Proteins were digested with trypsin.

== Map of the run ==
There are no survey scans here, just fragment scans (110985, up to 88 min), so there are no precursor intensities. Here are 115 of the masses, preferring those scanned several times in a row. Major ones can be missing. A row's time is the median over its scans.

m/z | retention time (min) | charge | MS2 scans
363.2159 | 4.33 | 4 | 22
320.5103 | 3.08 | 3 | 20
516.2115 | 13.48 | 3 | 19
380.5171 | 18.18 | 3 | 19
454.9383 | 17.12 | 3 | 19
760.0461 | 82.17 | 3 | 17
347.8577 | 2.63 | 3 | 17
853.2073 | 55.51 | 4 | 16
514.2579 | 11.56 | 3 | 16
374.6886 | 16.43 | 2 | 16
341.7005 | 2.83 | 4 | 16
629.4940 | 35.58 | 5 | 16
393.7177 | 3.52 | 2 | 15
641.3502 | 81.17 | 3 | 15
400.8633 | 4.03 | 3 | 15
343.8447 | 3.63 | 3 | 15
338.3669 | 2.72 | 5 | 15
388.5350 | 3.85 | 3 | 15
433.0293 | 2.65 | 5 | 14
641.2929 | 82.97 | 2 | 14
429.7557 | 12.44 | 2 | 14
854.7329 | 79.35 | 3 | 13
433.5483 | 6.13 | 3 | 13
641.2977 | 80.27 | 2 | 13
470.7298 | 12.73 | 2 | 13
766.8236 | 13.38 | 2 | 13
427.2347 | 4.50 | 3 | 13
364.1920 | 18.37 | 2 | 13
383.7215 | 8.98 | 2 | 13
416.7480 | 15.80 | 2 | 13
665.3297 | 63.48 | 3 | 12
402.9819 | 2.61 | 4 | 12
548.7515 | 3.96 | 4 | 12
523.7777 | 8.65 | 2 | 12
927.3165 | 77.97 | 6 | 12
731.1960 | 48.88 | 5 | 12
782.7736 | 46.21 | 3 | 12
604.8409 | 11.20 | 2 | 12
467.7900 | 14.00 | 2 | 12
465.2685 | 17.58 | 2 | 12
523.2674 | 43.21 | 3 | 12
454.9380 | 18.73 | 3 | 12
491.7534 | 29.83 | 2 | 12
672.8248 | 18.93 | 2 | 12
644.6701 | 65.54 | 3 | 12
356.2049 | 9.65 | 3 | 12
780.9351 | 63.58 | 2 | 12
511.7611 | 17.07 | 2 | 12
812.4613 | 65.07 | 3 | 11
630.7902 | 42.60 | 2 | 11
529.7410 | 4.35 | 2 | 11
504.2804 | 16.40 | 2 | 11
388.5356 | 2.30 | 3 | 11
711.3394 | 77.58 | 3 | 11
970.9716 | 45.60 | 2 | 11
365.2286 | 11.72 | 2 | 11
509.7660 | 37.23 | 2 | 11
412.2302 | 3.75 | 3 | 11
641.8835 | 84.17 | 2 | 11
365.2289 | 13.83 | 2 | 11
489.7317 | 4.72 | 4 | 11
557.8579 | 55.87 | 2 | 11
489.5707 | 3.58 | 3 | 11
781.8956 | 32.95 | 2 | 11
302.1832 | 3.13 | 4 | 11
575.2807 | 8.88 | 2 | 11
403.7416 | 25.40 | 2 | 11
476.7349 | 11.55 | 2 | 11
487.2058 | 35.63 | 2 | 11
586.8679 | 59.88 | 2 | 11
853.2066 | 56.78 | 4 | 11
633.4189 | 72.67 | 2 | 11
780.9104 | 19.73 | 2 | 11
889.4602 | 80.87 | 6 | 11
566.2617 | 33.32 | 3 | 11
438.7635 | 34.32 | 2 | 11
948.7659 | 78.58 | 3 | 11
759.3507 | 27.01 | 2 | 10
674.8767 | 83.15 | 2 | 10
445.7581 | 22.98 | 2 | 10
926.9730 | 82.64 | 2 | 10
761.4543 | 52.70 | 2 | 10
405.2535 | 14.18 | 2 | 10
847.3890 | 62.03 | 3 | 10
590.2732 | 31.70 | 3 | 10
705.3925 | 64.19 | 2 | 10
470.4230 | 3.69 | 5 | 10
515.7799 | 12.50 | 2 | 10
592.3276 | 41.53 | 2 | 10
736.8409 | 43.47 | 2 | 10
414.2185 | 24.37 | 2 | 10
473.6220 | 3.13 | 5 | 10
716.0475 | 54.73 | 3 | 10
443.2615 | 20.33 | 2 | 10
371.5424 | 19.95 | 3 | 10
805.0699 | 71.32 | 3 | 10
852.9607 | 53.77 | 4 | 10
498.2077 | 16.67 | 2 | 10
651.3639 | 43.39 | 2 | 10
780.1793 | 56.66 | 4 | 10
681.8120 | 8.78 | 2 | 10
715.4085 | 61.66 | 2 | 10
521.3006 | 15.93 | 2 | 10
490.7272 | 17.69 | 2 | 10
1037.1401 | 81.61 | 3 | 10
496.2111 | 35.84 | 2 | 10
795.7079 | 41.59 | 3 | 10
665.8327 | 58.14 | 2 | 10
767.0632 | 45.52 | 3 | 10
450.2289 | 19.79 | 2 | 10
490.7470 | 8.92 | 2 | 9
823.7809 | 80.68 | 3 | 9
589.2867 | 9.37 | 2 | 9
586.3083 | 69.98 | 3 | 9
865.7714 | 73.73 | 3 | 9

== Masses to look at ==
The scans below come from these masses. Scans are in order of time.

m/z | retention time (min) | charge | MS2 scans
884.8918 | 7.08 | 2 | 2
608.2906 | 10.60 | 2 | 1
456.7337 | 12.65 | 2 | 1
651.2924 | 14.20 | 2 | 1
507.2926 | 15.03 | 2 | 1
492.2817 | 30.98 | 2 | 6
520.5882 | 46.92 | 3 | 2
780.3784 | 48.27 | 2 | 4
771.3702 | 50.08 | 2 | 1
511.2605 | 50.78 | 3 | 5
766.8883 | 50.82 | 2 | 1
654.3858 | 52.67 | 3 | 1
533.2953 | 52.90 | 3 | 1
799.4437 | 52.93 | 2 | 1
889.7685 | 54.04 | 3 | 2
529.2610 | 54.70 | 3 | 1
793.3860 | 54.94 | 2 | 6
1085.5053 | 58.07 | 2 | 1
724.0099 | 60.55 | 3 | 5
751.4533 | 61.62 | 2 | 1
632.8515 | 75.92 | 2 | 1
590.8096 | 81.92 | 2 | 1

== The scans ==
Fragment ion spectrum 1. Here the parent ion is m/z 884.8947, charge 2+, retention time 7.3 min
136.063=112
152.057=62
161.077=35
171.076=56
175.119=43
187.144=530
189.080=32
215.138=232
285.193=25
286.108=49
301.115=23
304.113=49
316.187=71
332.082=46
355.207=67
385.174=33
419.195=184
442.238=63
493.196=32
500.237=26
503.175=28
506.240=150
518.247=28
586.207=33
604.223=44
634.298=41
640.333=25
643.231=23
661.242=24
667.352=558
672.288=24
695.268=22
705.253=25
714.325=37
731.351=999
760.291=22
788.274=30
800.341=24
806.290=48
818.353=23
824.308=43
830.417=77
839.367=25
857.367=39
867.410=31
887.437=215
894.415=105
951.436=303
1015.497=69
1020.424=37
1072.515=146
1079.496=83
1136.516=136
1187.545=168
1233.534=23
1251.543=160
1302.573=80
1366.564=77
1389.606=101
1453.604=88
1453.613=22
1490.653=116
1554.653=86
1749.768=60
Fragment assignments:
175.12 → y1 +R
506.24 → y4 +SPM(ox)
1251.54 → y11
1366.56 → y12 +D
1453.60 → y13 +S
1554.65 → y14 +T
215.14 → b2 +TI
316.19 → b3 +T
518.25 → b5 +SD
355.21 → y3-CH4SO
442.24 → y4-CH4SO
714.33 → y6-H2O
1187.55 → y11-CH4SO
1233.53 → y11-H2O
1302.57 → y12-CH4SO
1389.61 → y13-CH4SO
1490.65 → y14-CH4SO
500.24 → b5-H2O
672.29 → b7-NH3
800.34 → b8-NH3
857.37 → b9-NH3
1020.42 → b10-NH3
187.14 → a2
304.11 → TSD internal
Proposed peptide: TITSDNGQGYPESPM(ox)R
Probability: 90%

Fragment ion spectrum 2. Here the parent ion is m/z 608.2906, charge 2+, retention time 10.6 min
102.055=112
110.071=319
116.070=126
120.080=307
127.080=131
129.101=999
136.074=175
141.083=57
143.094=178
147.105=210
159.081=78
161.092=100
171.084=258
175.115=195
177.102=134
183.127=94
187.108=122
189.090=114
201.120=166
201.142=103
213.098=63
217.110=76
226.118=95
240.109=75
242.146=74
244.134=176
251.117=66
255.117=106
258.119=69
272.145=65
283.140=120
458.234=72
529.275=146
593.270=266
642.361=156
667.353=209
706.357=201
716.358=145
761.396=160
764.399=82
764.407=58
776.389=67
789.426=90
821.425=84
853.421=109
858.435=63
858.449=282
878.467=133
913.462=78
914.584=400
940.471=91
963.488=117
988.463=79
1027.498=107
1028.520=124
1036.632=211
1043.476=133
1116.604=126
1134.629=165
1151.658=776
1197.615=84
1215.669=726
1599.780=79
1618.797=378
Fragment assignments:
593.27 → y5
706.36 → y6 +I
853.42 → y7 +F
940.47 → y8 +S
1027.50 → y9 +S
189.09 → b2 +TS
529.28 → y5-CH4SO
642.36 → y6-CH4SO
789.43 → y7-CH4SO
161.09 → a2
102.06 → immonium E
120.08 → immonium F
Proposed peptide: TSSSFIAAM(ox)ER
Probability: 90%

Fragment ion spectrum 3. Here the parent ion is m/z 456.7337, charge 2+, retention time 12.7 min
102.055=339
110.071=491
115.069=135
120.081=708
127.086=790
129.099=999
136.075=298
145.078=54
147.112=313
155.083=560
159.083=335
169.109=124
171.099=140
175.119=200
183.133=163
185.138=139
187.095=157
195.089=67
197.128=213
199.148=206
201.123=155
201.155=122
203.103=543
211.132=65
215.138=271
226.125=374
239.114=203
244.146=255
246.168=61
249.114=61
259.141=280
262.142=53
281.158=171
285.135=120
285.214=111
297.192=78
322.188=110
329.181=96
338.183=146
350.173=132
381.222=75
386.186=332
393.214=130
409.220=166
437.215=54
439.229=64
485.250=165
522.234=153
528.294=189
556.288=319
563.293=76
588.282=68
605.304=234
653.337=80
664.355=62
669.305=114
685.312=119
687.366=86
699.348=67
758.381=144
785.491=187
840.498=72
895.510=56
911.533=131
Fragment assignments:
203.10 → y2 +PS
350.17 → y3 +F
588.28 → y5 +TH
758.38 → y7 +AV
155.08 → b2 +GP
563.29 → b6
127.09 → a2
338.18 → VTH internal
386.19 → THF internal
409.22 → AVTH internal
485.25 → VTHF internal
110.07 → immonium H
120.08 → immonium F
Proposed peptide: GPAVTHFPS
Probability: 40%
Runners-up: anything else - 60%

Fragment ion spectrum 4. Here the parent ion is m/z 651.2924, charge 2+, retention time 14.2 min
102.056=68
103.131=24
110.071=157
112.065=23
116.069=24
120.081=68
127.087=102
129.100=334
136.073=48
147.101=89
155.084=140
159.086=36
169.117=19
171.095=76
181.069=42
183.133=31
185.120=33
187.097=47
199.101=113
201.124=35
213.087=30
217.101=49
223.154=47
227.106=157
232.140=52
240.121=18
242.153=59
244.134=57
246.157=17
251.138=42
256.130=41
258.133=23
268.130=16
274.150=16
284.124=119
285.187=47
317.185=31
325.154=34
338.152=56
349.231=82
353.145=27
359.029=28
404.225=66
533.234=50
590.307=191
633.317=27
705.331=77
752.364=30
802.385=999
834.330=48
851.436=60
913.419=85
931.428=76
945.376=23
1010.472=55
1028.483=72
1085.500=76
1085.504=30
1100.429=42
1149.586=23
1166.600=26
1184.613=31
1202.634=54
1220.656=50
Fragment assignments:
246.16 → y2 +AR
404.23 → y4 +SA
590.31 → y5 +W
705.33 → y6 +D
802.39 → y7 +P
931.43 → y8 +E
1028.48 → y9 +P
1085.50 → y10 +G
913.42 → y8-H2O
1010.47 → y9-H2O
353.15 → b4-H2O
102.06 → a1
284.12 → GPE internal
Proposed peptide: ESGPEPDWSAAR
Probability: 99%

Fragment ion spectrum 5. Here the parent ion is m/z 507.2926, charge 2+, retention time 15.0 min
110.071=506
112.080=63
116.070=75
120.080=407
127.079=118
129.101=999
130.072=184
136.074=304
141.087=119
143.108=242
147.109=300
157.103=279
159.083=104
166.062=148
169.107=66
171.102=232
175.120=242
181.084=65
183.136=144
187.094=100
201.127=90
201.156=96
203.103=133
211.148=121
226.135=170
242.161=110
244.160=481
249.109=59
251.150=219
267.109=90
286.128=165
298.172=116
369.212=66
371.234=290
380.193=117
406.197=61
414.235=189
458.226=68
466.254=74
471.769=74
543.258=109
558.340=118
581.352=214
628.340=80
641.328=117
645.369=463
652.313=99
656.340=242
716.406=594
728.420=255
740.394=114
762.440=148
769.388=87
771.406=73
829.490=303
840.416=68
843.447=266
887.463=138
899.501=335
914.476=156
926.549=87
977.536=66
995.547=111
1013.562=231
Fragment assignments:
175.12 → y1 +R
558.34 → y5
645.37 → y6 +S
716.41 → y7 +A
829.49 → y8 +L
926.55 → y9 +P
298.17 → b3 +SPL
369.21 → b4 +A
628.34 → y6-NH3
Proposed peptide: SPLASAIAQR
Probability: 99%

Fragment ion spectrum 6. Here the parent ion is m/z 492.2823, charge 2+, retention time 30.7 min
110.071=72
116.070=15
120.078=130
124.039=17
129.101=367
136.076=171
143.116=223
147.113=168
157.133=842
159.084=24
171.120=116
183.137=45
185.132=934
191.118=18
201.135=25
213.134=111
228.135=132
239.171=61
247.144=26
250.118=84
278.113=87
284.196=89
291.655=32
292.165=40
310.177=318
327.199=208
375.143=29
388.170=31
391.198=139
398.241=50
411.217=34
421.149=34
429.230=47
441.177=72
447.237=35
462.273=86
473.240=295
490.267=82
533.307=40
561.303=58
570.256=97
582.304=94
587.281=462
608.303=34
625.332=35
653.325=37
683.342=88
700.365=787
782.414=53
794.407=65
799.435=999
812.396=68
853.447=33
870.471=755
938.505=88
Fragment assignments:
147.11 → y1 +K
310.18 → y2 +Y
473.24 → y3 +Y
587.28 → y4 +N
700.37 → y5 +L
799.44 → y6 +V
870.47 → y7 +A
284.20 → b3 +LAV
129.10 → y1-H2O
292.17 → y2-H2O
570.26 → y4-NH3
683.34 → y5-NH3
782.41 → y6-NH3
853.45 → y7-NH3
157.13 → a2
228.14 → LN internal
250.12 → NY-CO internal
278.11 → NY internal
391.20 → LNY internal
398.24 → AVLN internal
441.18 → NYY internal
490.27 → VLNY internal
136.08 → immonium Y
Proposed peptide: LAVLNYYK
Probability: 99%

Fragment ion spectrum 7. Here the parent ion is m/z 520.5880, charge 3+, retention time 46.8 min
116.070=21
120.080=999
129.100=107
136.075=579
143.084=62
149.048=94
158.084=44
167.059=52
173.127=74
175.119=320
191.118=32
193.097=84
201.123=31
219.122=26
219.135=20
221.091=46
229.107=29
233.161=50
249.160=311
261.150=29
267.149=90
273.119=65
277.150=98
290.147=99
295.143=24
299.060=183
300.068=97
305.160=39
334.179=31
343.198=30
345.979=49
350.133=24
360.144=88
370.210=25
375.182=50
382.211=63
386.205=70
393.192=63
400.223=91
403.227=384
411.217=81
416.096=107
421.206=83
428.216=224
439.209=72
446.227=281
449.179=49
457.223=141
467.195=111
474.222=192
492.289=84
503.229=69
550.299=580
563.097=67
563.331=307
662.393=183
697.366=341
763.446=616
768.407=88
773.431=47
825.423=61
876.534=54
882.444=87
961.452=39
Fragment assignments:
175.12 → y1 +R
290.15 → y2 +D
403.23 → y3 +L
550.30 → y4 +F
697.37 → y5 +F
768.41 → y6 +A
825.42 → y7 +G
882.44 → y8 +G
334.18 → b3 +LGY
273.12 → y2-NH3
386.21 → y3-NH3
193.10 → GY-CO internal
221.09 → GY internal
267.15 → FF-CO internal
295.14 → FF internal
350.13 → GYE internal
120.08 → immonium F
136.08 → immonium Y
Proposed peptide: LGYETNGGAFFLDR
Probability: 99%

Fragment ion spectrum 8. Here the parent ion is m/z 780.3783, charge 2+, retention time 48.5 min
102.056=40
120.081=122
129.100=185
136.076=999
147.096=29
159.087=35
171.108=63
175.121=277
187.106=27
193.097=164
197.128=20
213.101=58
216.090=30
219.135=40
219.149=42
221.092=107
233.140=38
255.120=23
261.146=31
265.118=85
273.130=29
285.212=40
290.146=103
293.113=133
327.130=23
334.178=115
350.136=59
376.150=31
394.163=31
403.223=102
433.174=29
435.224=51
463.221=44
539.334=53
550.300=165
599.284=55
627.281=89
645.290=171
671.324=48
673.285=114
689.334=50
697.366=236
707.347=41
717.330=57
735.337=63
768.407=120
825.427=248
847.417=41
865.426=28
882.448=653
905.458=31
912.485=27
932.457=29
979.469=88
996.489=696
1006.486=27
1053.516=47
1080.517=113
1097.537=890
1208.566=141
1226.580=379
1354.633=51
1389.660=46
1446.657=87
Same neutral mass as scan 7, in a different charge state, but 2 min later. Recurring here: scan 7's b3, y1, y2, y4, y5, y6, y7 and y8.
Fragment assignments:
175.12 → y1 +R
290.15 → y2 +D
550.30 → y4 +FL
697.37 → y5 +F
768.41 → y6 +A
825.43 → y7 +G
882.45 → y8 +G
996.49 → y9 +N
1097.54 → y10 +T
1226.58 → y11 +E
1389.66 → y12 +Y
1446.66 → y13 +G
334.18 → b3 +LGY
463.22 → b4 +E
735.34 → b7 +TNG
865.43 → y8-NH3
979.47 → y9-NH3
1080.52 → y10-NH3
1208.57 → y11-H2O
717.33 → b7-H2O
435.22 → a4
193.10 → GY-CO internal
221.09 → GY internal
265.12 → YE-CO internal
293.11 → YE internal
350.14 → GYE internal
376.15 → YET-H2O internal
394.16 → YET internal
102.06 → immonium E
120.08 → immonium F
136.08 → immonium Y
Proposed peptide: LGYETNGGAFFLDR
Probability: 99%

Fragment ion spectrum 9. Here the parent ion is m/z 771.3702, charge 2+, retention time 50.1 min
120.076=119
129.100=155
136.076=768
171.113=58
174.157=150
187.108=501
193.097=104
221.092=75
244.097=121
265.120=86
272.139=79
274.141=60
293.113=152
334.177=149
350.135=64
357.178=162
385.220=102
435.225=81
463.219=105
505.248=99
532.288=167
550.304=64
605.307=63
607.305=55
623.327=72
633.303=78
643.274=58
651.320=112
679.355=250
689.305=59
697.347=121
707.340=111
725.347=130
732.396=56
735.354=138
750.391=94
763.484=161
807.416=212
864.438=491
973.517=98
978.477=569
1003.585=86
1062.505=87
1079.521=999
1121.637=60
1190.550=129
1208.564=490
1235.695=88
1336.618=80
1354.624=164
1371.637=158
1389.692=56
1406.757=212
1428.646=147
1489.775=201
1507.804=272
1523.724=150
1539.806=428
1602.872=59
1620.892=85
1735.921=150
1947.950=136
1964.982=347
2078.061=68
Against scan 8, the neutral mass is about 18.02 Da lighter. Recurring here: that scan's b3 and b4. Moved by the same mass: that scan's y4 to 532.29, y5 to 679.36, y6 to 750.39, y7 to 807.42, y8 to 864.44.
Fragment assignments:
272.14 → y2 +D(-h2o)R
385.22 → y3 +L
532.29 → y4 +F
679.36 → y5 +F
750.39 → y6 +A
807.42 → y7 +G
864.44 → y8 +G
978.48 → y9 +N
1079.52 → y10 +T
1208.56 → y11 +E
1371.64 → y12 +Y
1428.65 → y13 +G
171.11 → b2 +LG
334.18 → b3 +Y
463.22 → b4 +E
1062.51 → y10-NH3
1190.55 → y11-H2O
1354.62 → y12-NH3
435.23 → a4
193.10 → GY-CO internal
221.09 → GY internal
265.12 → YE-CO internal
293.11 → YE internal
350.14 → GYE internal
505.25 → FFLD(-h2o) internal
136.08 → immonium Y
Proposed peptide: LGYETNGGAFFLD(-h2o)R
Probability: 85%
Runners-up: anything else - 15%

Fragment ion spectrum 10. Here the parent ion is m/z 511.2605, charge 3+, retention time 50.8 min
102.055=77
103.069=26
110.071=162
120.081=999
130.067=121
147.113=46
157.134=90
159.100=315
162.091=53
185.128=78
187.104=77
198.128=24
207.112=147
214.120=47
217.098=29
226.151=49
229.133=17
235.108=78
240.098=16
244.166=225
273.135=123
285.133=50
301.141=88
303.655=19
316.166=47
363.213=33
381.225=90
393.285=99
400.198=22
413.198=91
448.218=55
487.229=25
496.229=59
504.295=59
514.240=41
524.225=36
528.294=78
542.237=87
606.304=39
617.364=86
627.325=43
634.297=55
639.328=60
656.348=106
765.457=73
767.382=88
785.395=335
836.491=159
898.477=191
Fragment assignments:
147.11 → y1 +K
244.17 → y2 +P
381.23 → y3 +H
528.29 → y4 +F
656.35 → y5 +Q
785.40 → y6 +E
898.48 → y7 +L
235.11 → b2 +FS
448.22 → b4 +VN
634.30 → b5 +W
363.21 → y3-H2O
639.33 → y5-NH3
767.38 → y6-H2O
217.10 → b2-H2O
316.17 → b3-H2O
207.11 → a2
606.30 → a5
214.12 → VN internal
285.13 → FH internal
400.20 → VNW internal
487.23 → SVNW internal
542.24 → EQFH internal
102.06 → immonium E
110.07 → immonium H
120.08 → immonium F
Proposed peptide: FSVNWLEQFHPK
Probability: 99%

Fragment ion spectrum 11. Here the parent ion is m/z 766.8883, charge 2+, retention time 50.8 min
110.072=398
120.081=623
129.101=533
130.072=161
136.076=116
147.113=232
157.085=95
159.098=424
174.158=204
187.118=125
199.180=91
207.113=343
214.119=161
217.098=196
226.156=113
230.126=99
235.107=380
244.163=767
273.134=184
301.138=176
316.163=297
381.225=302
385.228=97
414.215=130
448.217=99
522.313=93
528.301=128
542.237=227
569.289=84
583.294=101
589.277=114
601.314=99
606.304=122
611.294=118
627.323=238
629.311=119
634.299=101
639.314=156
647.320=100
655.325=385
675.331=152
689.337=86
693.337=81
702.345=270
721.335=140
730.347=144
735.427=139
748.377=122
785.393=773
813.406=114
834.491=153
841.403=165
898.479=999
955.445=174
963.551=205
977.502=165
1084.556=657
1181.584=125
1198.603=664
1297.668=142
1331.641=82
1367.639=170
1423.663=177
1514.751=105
Fragment assignments:
147.11 → y1 +K
244.16 → y2 +P
381.23 → y3 +H
528.30 → y4 +F
785.39 → y6 +EQ
898.48 → y7 +L
1084.56 → y8 +W
1198.60 → y9 +N
1297.67 → y10 +V
235.11 → b2 +FS
448.22 → b4 +VN
634.30 → b5 +W
693.34 → b11^2+
129.10 → y1-H2O
226.16 → y2-H2O
1181.58 → y9-NH3
217.10 → b2-H2O
316.16 → b3-H2O
730.35 → b6-NH3
1367.64 → b11-H2O
207.11 → a2
606.30 → a5
214.12 → VN internal
414.22 → NWL internal
542.24 → EQFH internal
110.07 → immonium H
120.08 → immonium F
Proposed peptide: FSVNWLEQFHPK picked at isotope +1
Probability: 99%

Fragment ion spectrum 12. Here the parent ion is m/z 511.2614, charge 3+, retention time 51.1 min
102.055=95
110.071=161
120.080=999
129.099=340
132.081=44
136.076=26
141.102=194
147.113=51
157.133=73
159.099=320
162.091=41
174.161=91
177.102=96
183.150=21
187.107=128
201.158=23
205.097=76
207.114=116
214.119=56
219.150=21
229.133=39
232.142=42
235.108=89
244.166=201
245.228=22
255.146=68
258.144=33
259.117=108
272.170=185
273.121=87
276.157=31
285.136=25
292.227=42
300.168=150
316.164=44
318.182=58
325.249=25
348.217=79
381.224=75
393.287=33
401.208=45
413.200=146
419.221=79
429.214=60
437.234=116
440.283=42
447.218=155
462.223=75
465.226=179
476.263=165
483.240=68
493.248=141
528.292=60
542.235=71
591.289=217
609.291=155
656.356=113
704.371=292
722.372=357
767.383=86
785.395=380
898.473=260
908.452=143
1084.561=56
Same precursor as scan 10 and at about the same time. Recurring here: scan 10's b2, y1, y2, y3, y4, y5, y6 and y7.
Fragment assignments:
147.11 → y1 +K
244.17 → y2 +P
381.22 → y3 +H
528.29 → y4 +F
656.36 → y5 +Q
785.40 → y6 +E
898.47 → y7 +L
1084.56 → y8 +W
235.11 → b2 +FS
767.38 → y6-H2O
591.29 → y9-NH3^2+
316.16 → b3-H2O
207.11 → a2
429.21 → WLE internal
542.24 → EQFH internal
102.06 → immonium E
110.07 → immonium H
120.08 → immonium F
Proposed peptide: FSVNWLEQFHPK
Probability: 99%

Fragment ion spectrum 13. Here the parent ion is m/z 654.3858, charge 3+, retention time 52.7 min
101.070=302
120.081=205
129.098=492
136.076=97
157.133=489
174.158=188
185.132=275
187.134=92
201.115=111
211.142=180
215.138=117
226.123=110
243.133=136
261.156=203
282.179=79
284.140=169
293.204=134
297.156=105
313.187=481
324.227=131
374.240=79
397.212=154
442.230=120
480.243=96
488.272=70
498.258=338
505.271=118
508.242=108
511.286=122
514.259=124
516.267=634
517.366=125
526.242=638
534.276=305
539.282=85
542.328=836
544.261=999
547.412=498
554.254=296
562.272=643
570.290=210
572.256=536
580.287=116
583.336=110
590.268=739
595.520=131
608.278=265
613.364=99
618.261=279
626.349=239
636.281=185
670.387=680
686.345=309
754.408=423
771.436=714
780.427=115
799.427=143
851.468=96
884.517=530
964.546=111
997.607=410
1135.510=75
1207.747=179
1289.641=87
Fragment assignments:
261.16 → y2 +NK
374.24 → y3 +I
542.33 → y5 +PA
613.36 → y6 +A
670.39 → y7 +G
771.44 → y8 +T
884.52 → y9 +L
997.61 → y10 +I
1207.75 → y12 +PI
185.13 → b2 +AI
313.19 → b3 +Q
626.35 → b6 +IEA
754.41 → b7 +Q
851.47 → b8 +P
964.55 → b9 +I
157.13 → a2
282.18 → PAI internal
297.16 → AQP internal
324.23 → PII internal
442.23 → QIEA internal
101.07 → immonium Q
Proposed peptide: AIQIEAQPIILTGAPAINK
Probability: 99%

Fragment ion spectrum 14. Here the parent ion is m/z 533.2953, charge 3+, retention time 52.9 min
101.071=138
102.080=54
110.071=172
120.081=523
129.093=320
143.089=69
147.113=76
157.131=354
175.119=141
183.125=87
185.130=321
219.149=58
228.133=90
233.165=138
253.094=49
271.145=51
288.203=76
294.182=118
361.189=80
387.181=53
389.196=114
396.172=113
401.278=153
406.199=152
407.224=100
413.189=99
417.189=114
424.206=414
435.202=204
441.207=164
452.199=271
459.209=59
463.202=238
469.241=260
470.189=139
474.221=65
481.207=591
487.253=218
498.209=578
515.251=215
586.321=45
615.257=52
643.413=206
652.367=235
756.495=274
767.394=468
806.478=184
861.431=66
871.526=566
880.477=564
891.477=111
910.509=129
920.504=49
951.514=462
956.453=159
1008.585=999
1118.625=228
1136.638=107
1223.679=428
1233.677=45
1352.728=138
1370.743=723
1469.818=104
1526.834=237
Fragment assignments:
175.12 → y1 +R
288.20 → y2 +L
643.41 → y5 +EIL
756.50 → y6 +L
871.53 → y7 +D
1008.59 → y8 +H
1136.64 → y9 +Q
1223.68 → y10 +S
1370.74 → y11 +F
1469.82 → y12 +V
1526.83 → y13 +G
228.13 → b3 +AGV
1118.63 → y9-H2O
1352.73 → y11-H2O
101.07 → a2
110.07 → immonium H
120.08 → immonium F
Proposed peptide: AGVFSQHDLEILLR
Probability: 99%

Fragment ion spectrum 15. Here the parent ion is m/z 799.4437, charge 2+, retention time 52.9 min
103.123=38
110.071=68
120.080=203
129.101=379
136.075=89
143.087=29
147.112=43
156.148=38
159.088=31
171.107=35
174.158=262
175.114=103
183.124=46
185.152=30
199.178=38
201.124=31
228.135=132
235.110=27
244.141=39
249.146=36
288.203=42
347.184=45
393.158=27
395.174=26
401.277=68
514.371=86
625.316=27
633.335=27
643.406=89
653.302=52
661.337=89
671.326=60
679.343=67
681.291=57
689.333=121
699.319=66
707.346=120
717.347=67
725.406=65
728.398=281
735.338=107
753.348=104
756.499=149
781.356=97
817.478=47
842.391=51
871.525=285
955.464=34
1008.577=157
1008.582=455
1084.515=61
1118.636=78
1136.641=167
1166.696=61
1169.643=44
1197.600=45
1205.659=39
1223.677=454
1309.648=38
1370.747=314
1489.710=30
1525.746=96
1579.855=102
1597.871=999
Same neutral mass as scan 14, at another charge and at about the same time. The peaks in common include that scan's y2, y5, y6, y7, y8, y9, y10 and y11.
Fragment assignments:
288.20 → y2 +LR
514.37 → y4 +IL
643.41 → y5 +E
756.50 → y6 +L
871.53 → y7 +D
1008.58 → y8 +H
1136.64 → y9 +Q
1223.68 → y10 +S
1370.75 → y11 +F
228.14 → b3 +AGV
842.39 → b8
955.46 → b9 +L
1084.52 → b10 +E
1197.60 → b11 +I
1118.64 → y9-H2O
1205.66 → y10-H2O
1597.87 → precursor
110.07 → immonium H
120.08 → immonium F
Proposed peptide: AGVFSQHDLEILLR
Probability: 90%

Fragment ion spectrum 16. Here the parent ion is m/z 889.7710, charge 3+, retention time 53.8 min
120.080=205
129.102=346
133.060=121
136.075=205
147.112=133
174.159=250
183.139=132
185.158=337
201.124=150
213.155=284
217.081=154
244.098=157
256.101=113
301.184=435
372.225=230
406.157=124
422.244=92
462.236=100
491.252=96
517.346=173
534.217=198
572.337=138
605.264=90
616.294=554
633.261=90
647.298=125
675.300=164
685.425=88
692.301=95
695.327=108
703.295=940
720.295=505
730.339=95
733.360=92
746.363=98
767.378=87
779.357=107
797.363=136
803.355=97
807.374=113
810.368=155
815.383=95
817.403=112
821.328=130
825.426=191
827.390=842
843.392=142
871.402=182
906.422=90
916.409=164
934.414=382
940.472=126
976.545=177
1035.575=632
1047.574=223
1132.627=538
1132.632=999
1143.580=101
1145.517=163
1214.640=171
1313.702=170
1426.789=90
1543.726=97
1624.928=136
Fragment assignments:
147.11 → y1 +K
1035.58 → y9
1132.63 → y10 +P
201.12 → b2 +VT
462.24 → b4 +FN
675.30 → b11^2+
129.10 → y1-H2O
807.37 → b14-H2O^2+
120.08 → immonium F
136.08 → immonium Y
Proposed peptide: VTFNVKWEDDDANPPLSEVISYK picked at isotope +1
Probability: 85%
Runners-up: anything else - 15%

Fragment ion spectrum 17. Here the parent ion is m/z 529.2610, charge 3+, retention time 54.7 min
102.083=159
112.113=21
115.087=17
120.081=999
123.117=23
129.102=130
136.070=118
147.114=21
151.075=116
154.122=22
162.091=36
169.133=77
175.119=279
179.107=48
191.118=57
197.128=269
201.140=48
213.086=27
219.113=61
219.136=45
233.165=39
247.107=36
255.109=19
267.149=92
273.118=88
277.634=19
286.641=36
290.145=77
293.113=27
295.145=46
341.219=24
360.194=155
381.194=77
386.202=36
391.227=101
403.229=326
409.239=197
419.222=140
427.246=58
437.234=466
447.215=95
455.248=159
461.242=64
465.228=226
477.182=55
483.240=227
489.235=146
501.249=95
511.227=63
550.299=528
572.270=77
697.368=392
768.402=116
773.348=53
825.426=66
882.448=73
Against scan 7, this peptide measures about 26.02 Da heavier. The peaks in common include that scan's y1, y2, y3, y4, y5, y6, y7 and y8. Shifted by that mass: that scan's b3 to 360.19.
Fragment assignments:
175.12 → y1 +R
290.15 → y2 +D
403.23 → y3 +L
550.30 → y4 +F
697.37 → y5 +F
768.40 → y6 +A
825.43 → y7 +G
882.45 → y8 +G
197.13 → b2 +(+26)-LG
360.19 → b3 +Y
489.24 → b4 +E
273.12 → y2-NH3
386.20 → y3-NH3
572.27 → b5-H2O
112.11 → a1
169.13 → a2
461.24 → a4
191.12 → AF-CO internal
219.11 → AF internal
267.15 → FF-CO internal
293.11 → YE internal
295.15 → FF internal
120.08 → immonium F
Proposed peptide: (+26)-LGYETNGGAFFLDR
Probability: 90%

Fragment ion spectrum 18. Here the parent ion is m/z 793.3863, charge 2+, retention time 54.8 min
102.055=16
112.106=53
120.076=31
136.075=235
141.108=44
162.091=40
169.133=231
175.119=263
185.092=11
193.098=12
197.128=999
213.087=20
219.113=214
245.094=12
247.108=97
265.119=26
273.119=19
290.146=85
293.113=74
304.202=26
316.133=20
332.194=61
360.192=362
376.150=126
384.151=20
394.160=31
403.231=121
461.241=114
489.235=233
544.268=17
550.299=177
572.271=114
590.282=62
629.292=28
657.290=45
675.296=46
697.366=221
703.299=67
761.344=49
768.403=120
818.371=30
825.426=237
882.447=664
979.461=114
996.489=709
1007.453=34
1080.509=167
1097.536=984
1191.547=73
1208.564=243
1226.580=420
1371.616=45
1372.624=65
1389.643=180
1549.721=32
The same neutral mass as scan 17, in a different charge state and at about the same time. Shared peaks include scan 17's y1, y2, y3, y4, y5, y6, y7 and y8.
Fragment assignments:
175.12 → y1 +R
290.15 → y2 +D
403.23 → y3 +L
550.30 → y4 +F
697.37 → y5 +F
768.40 → y6 +A
825.43 → y7 +G
882.45 → y8 +G
996.49 → y9 +N
1097.54 → y10 +T
1226.58 → y11 +E
1389.64 → y12 +Y
197.13 → b2 +(+26)-LG
360.19 → b3 +Y
489.24 → b4 +E
590.28 → b5 +T
761.34 → b7 +NG
818.37 → b8 +G
273.12 → y2-NH3
979.46 → y9-NH3
1080.51 → y10-NH3
1208.56 → y11-H2O
1372.62 → y12-NH3
572.27 → b5-H2O
169.13 → a2
332.19 → a3
461.24 → a4
219.11 → AF internal
265.12 → YE-CO internal
293.11 → YE internal
376.15 → YET-H2O internal
394.16 → YET internal
102.06 → immonium E
136.08 → immonium Y
Proposed peptide: (+26)-LGYETNGGAFFLDR
Probability: 90%

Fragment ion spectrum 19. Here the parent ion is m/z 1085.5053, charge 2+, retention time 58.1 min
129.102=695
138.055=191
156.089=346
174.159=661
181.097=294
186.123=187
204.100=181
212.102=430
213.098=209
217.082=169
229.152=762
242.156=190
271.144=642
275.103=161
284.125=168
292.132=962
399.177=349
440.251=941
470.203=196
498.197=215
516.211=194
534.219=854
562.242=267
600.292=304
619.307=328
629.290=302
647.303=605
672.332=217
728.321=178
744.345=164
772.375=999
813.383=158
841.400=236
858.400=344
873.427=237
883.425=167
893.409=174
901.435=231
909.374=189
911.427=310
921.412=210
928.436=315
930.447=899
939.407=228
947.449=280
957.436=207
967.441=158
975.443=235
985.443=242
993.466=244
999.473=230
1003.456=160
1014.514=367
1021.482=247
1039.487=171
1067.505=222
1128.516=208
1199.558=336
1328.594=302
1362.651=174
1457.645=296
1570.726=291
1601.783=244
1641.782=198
Fragment assignments:
728.32 → y6
841.40 → y7 +L
928.44 → y8 +S
999.47 → y9 +A
1128.52 → y10 +E
1199.56 → y11 +A
1328.59 → y12 +E
1457.65 → y13 +E
1570.73 → y14 +L
1641.78 → y15 +A
217.08 → b2 +SE
600.29 → b6
129.10 → y1-H2O
186.12 → y2-H2O
975.44 → b18-NH3^2+
1003.46 → b19-H2O^2+
Proposed peptide: SEIQAALEEAEASLEHEEGK
Probability: 45%
Runners-up: SELQAALEEAEASLEHEEGK - 45%
Leucine and isoleucine cannot be told apart here.

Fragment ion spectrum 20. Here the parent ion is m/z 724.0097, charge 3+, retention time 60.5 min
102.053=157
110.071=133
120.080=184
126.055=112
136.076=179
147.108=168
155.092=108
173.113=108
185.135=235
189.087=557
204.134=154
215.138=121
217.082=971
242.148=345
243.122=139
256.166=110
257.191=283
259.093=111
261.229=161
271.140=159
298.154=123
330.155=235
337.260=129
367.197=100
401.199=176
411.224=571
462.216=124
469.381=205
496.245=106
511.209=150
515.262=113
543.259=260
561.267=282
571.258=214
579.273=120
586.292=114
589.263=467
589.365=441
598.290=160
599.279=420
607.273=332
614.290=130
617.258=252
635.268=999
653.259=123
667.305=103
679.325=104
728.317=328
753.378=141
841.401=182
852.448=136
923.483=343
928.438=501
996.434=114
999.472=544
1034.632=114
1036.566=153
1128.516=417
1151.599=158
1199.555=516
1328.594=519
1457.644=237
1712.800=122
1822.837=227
Fragment assignments:
204.13 → y2 +GK
462.22 → y4 +EE
599.28 → y5 +H
728.32 → y6 +E
841.40 → y7 +L
928.44 → y8 +S
999.47 → y9 +A
1128.52 → y10 +E
1199.56 → y11 +A
1328.59 → y12 +E
1457.64 → y13 +E
1712.80 → y16 +AAL
614.29 → y17^3+ +Q
217.08 → b2 +SE
1822.84 → y17-H2O
189.09 → a2
256.17 → AAL internal
271.14 → QAA internal
102.05 → immonium E
110.07 → immonium H
Proposed peptide: SEIQAALEEAEASLEHEEGK
Probability: 50%
Runners-up: SELQAALEEAEASLEHEEGK - 50%
Leucine and isoleucine cannot be told apart here.

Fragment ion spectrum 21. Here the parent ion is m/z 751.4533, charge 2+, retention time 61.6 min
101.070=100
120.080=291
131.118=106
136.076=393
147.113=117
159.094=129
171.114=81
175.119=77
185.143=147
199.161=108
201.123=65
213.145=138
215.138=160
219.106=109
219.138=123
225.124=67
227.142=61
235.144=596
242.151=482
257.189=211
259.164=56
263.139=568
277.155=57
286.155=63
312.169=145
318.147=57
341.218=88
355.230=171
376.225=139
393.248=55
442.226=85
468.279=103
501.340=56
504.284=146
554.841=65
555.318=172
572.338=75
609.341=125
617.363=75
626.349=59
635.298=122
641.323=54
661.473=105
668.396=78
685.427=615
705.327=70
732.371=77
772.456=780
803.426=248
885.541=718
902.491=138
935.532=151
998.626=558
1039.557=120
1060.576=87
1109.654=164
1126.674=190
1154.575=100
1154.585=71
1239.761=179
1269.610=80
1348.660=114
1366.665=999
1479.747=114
Fragment assignments:
147.11 → y1 +K
501.34 → y5
685.43 → y7 +PS
772.46 → y8 +S
885.54 → y9 +L
998.63 → y10 +L
1126.67 → y11 +Q
1239.76 → y12 +L
263.14 → b2 +YV
376.23 → b3 +L
504.28 → b4 +Q
617.36 → b5 +L
201.12 → y2-NH3
668.40 → y7-NH3
1109.65 → y11-NH3
554.84 → y11-H2O^2+
235.14 → a2
171.11 → GI internal
242.15 → LQ internal
341.22 → VLQ internal
468.28 → PSGII internal
101.07 → immonium Q
136.08 → immonium Y
Proposed peptide: YVLQLLSPSGIIAK
Probability: 99%

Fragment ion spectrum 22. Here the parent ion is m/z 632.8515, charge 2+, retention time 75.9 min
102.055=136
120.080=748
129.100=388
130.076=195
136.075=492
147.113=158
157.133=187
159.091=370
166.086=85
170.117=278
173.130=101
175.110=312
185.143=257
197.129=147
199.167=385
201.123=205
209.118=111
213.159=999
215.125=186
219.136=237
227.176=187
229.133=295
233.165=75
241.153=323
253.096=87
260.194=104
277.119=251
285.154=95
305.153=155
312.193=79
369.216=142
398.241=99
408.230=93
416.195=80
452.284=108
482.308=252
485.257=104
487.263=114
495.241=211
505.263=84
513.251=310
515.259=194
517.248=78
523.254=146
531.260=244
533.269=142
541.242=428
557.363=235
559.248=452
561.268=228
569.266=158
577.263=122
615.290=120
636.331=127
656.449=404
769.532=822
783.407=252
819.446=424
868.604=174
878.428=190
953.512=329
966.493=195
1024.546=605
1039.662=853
Fragment assignments:
147.11 → y1 +K
408.23 → y3 +NF
636.33 → y5 +VE
783.41 → y6 +F
953.51 → y8 +GL
1024.55 → y9 +A
241.15 → b2 +(+26)-TL
312.19 → b3 +A
369.22 → b4 +G
213.16 → a2
102.06 → immonium E
120.08 → immonium F
Proposed peptide: (+26)-TLAGLFVENFK
Probability: 80%
Runners-up: anything else - 20%

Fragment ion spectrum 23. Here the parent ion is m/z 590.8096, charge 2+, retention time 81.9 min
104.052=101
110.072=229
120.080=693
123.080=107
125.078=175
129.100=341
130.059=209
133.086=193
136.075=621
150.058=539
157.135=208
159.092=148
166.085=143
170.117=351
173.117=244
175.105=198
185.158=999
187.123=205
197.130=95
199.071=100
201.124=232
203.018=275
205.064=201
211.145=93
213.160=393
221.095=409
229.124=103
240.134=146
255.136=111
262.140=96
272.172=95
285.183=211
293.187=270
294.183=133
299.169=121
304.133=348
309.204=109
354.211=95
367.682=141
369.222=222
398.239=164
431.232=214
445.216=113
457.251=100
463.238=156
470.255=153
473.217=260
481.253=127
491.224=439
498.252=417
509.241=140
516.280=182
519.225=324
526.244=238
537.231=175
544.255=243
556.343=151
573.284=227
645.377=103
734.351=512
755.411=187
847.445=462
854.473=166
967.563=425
Fragment assignments:
150.06 → y1 +M
221.10 → y2 +A
205.06 → b2 +M(ox)G
304.13 → b3 +V
734.35 → b7
847.45 → b8 +I
240.13 → b3-CH4SO
967.56 → b10-CH4SO
431.23 → PIYG internal
104.05 → immonium M
136.08 → immonium Y
Proposed peptide: M(ox)GVPIYGILAM
Probability: 99%

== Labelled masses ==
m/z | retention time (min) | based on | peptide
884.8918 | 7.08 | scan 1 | TITSDNGQGYPESPM(ox)R
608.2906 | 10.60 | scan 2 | TSSSFIAAM(ox)ER
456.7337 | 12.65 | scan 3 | GPAVTHFPS (only a guess)
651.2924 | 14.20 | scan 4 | ESGPEPDWSAAR
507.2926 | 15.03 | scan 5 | SPLASAIAQR
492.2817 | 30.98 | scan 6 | LAVLNYYK
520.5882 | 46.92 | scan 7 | LGYETNGGAFFLDR
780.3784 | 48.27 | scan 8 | LGYETNGGAFFLDR
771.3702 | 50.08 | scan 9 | LGYETNGGAFFLD(-h2o)R
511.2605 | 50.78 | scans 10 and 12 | FSVNWLEQFHPK
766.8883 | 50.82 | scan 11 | FSVNWLEQFHPK picked at isotope +1
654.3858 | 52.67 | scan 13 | AIQIEAQPIILTGAPAINK
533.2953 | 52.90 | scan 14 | AGVFSQHDLEILLR
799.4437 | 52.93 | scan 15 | AGVFSQHDLEILLR
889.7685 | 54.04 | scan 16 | VTFNVKWEDDDANPPLSEVISYK picked at isotope +1
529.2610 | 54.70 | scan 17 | (+26)-LGYETNGGAFFLDR
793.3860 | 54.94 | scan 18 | (+26)-LGYETNGGAFFLDR
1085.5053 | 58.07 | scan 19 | SEIQAALEEAEASLEHEEGK (I or L uncertain)
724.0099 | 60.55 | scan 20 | SEIQAALEEAEASLEHEEGK (I or L uncertain)
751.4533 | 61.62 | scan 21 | YVLQLLSPSGIIAK
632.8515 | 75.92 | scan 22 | (+26)-TLAGLFVENFK (uncertain)
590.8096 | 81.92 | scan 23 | M(ox)GVPIYGILAM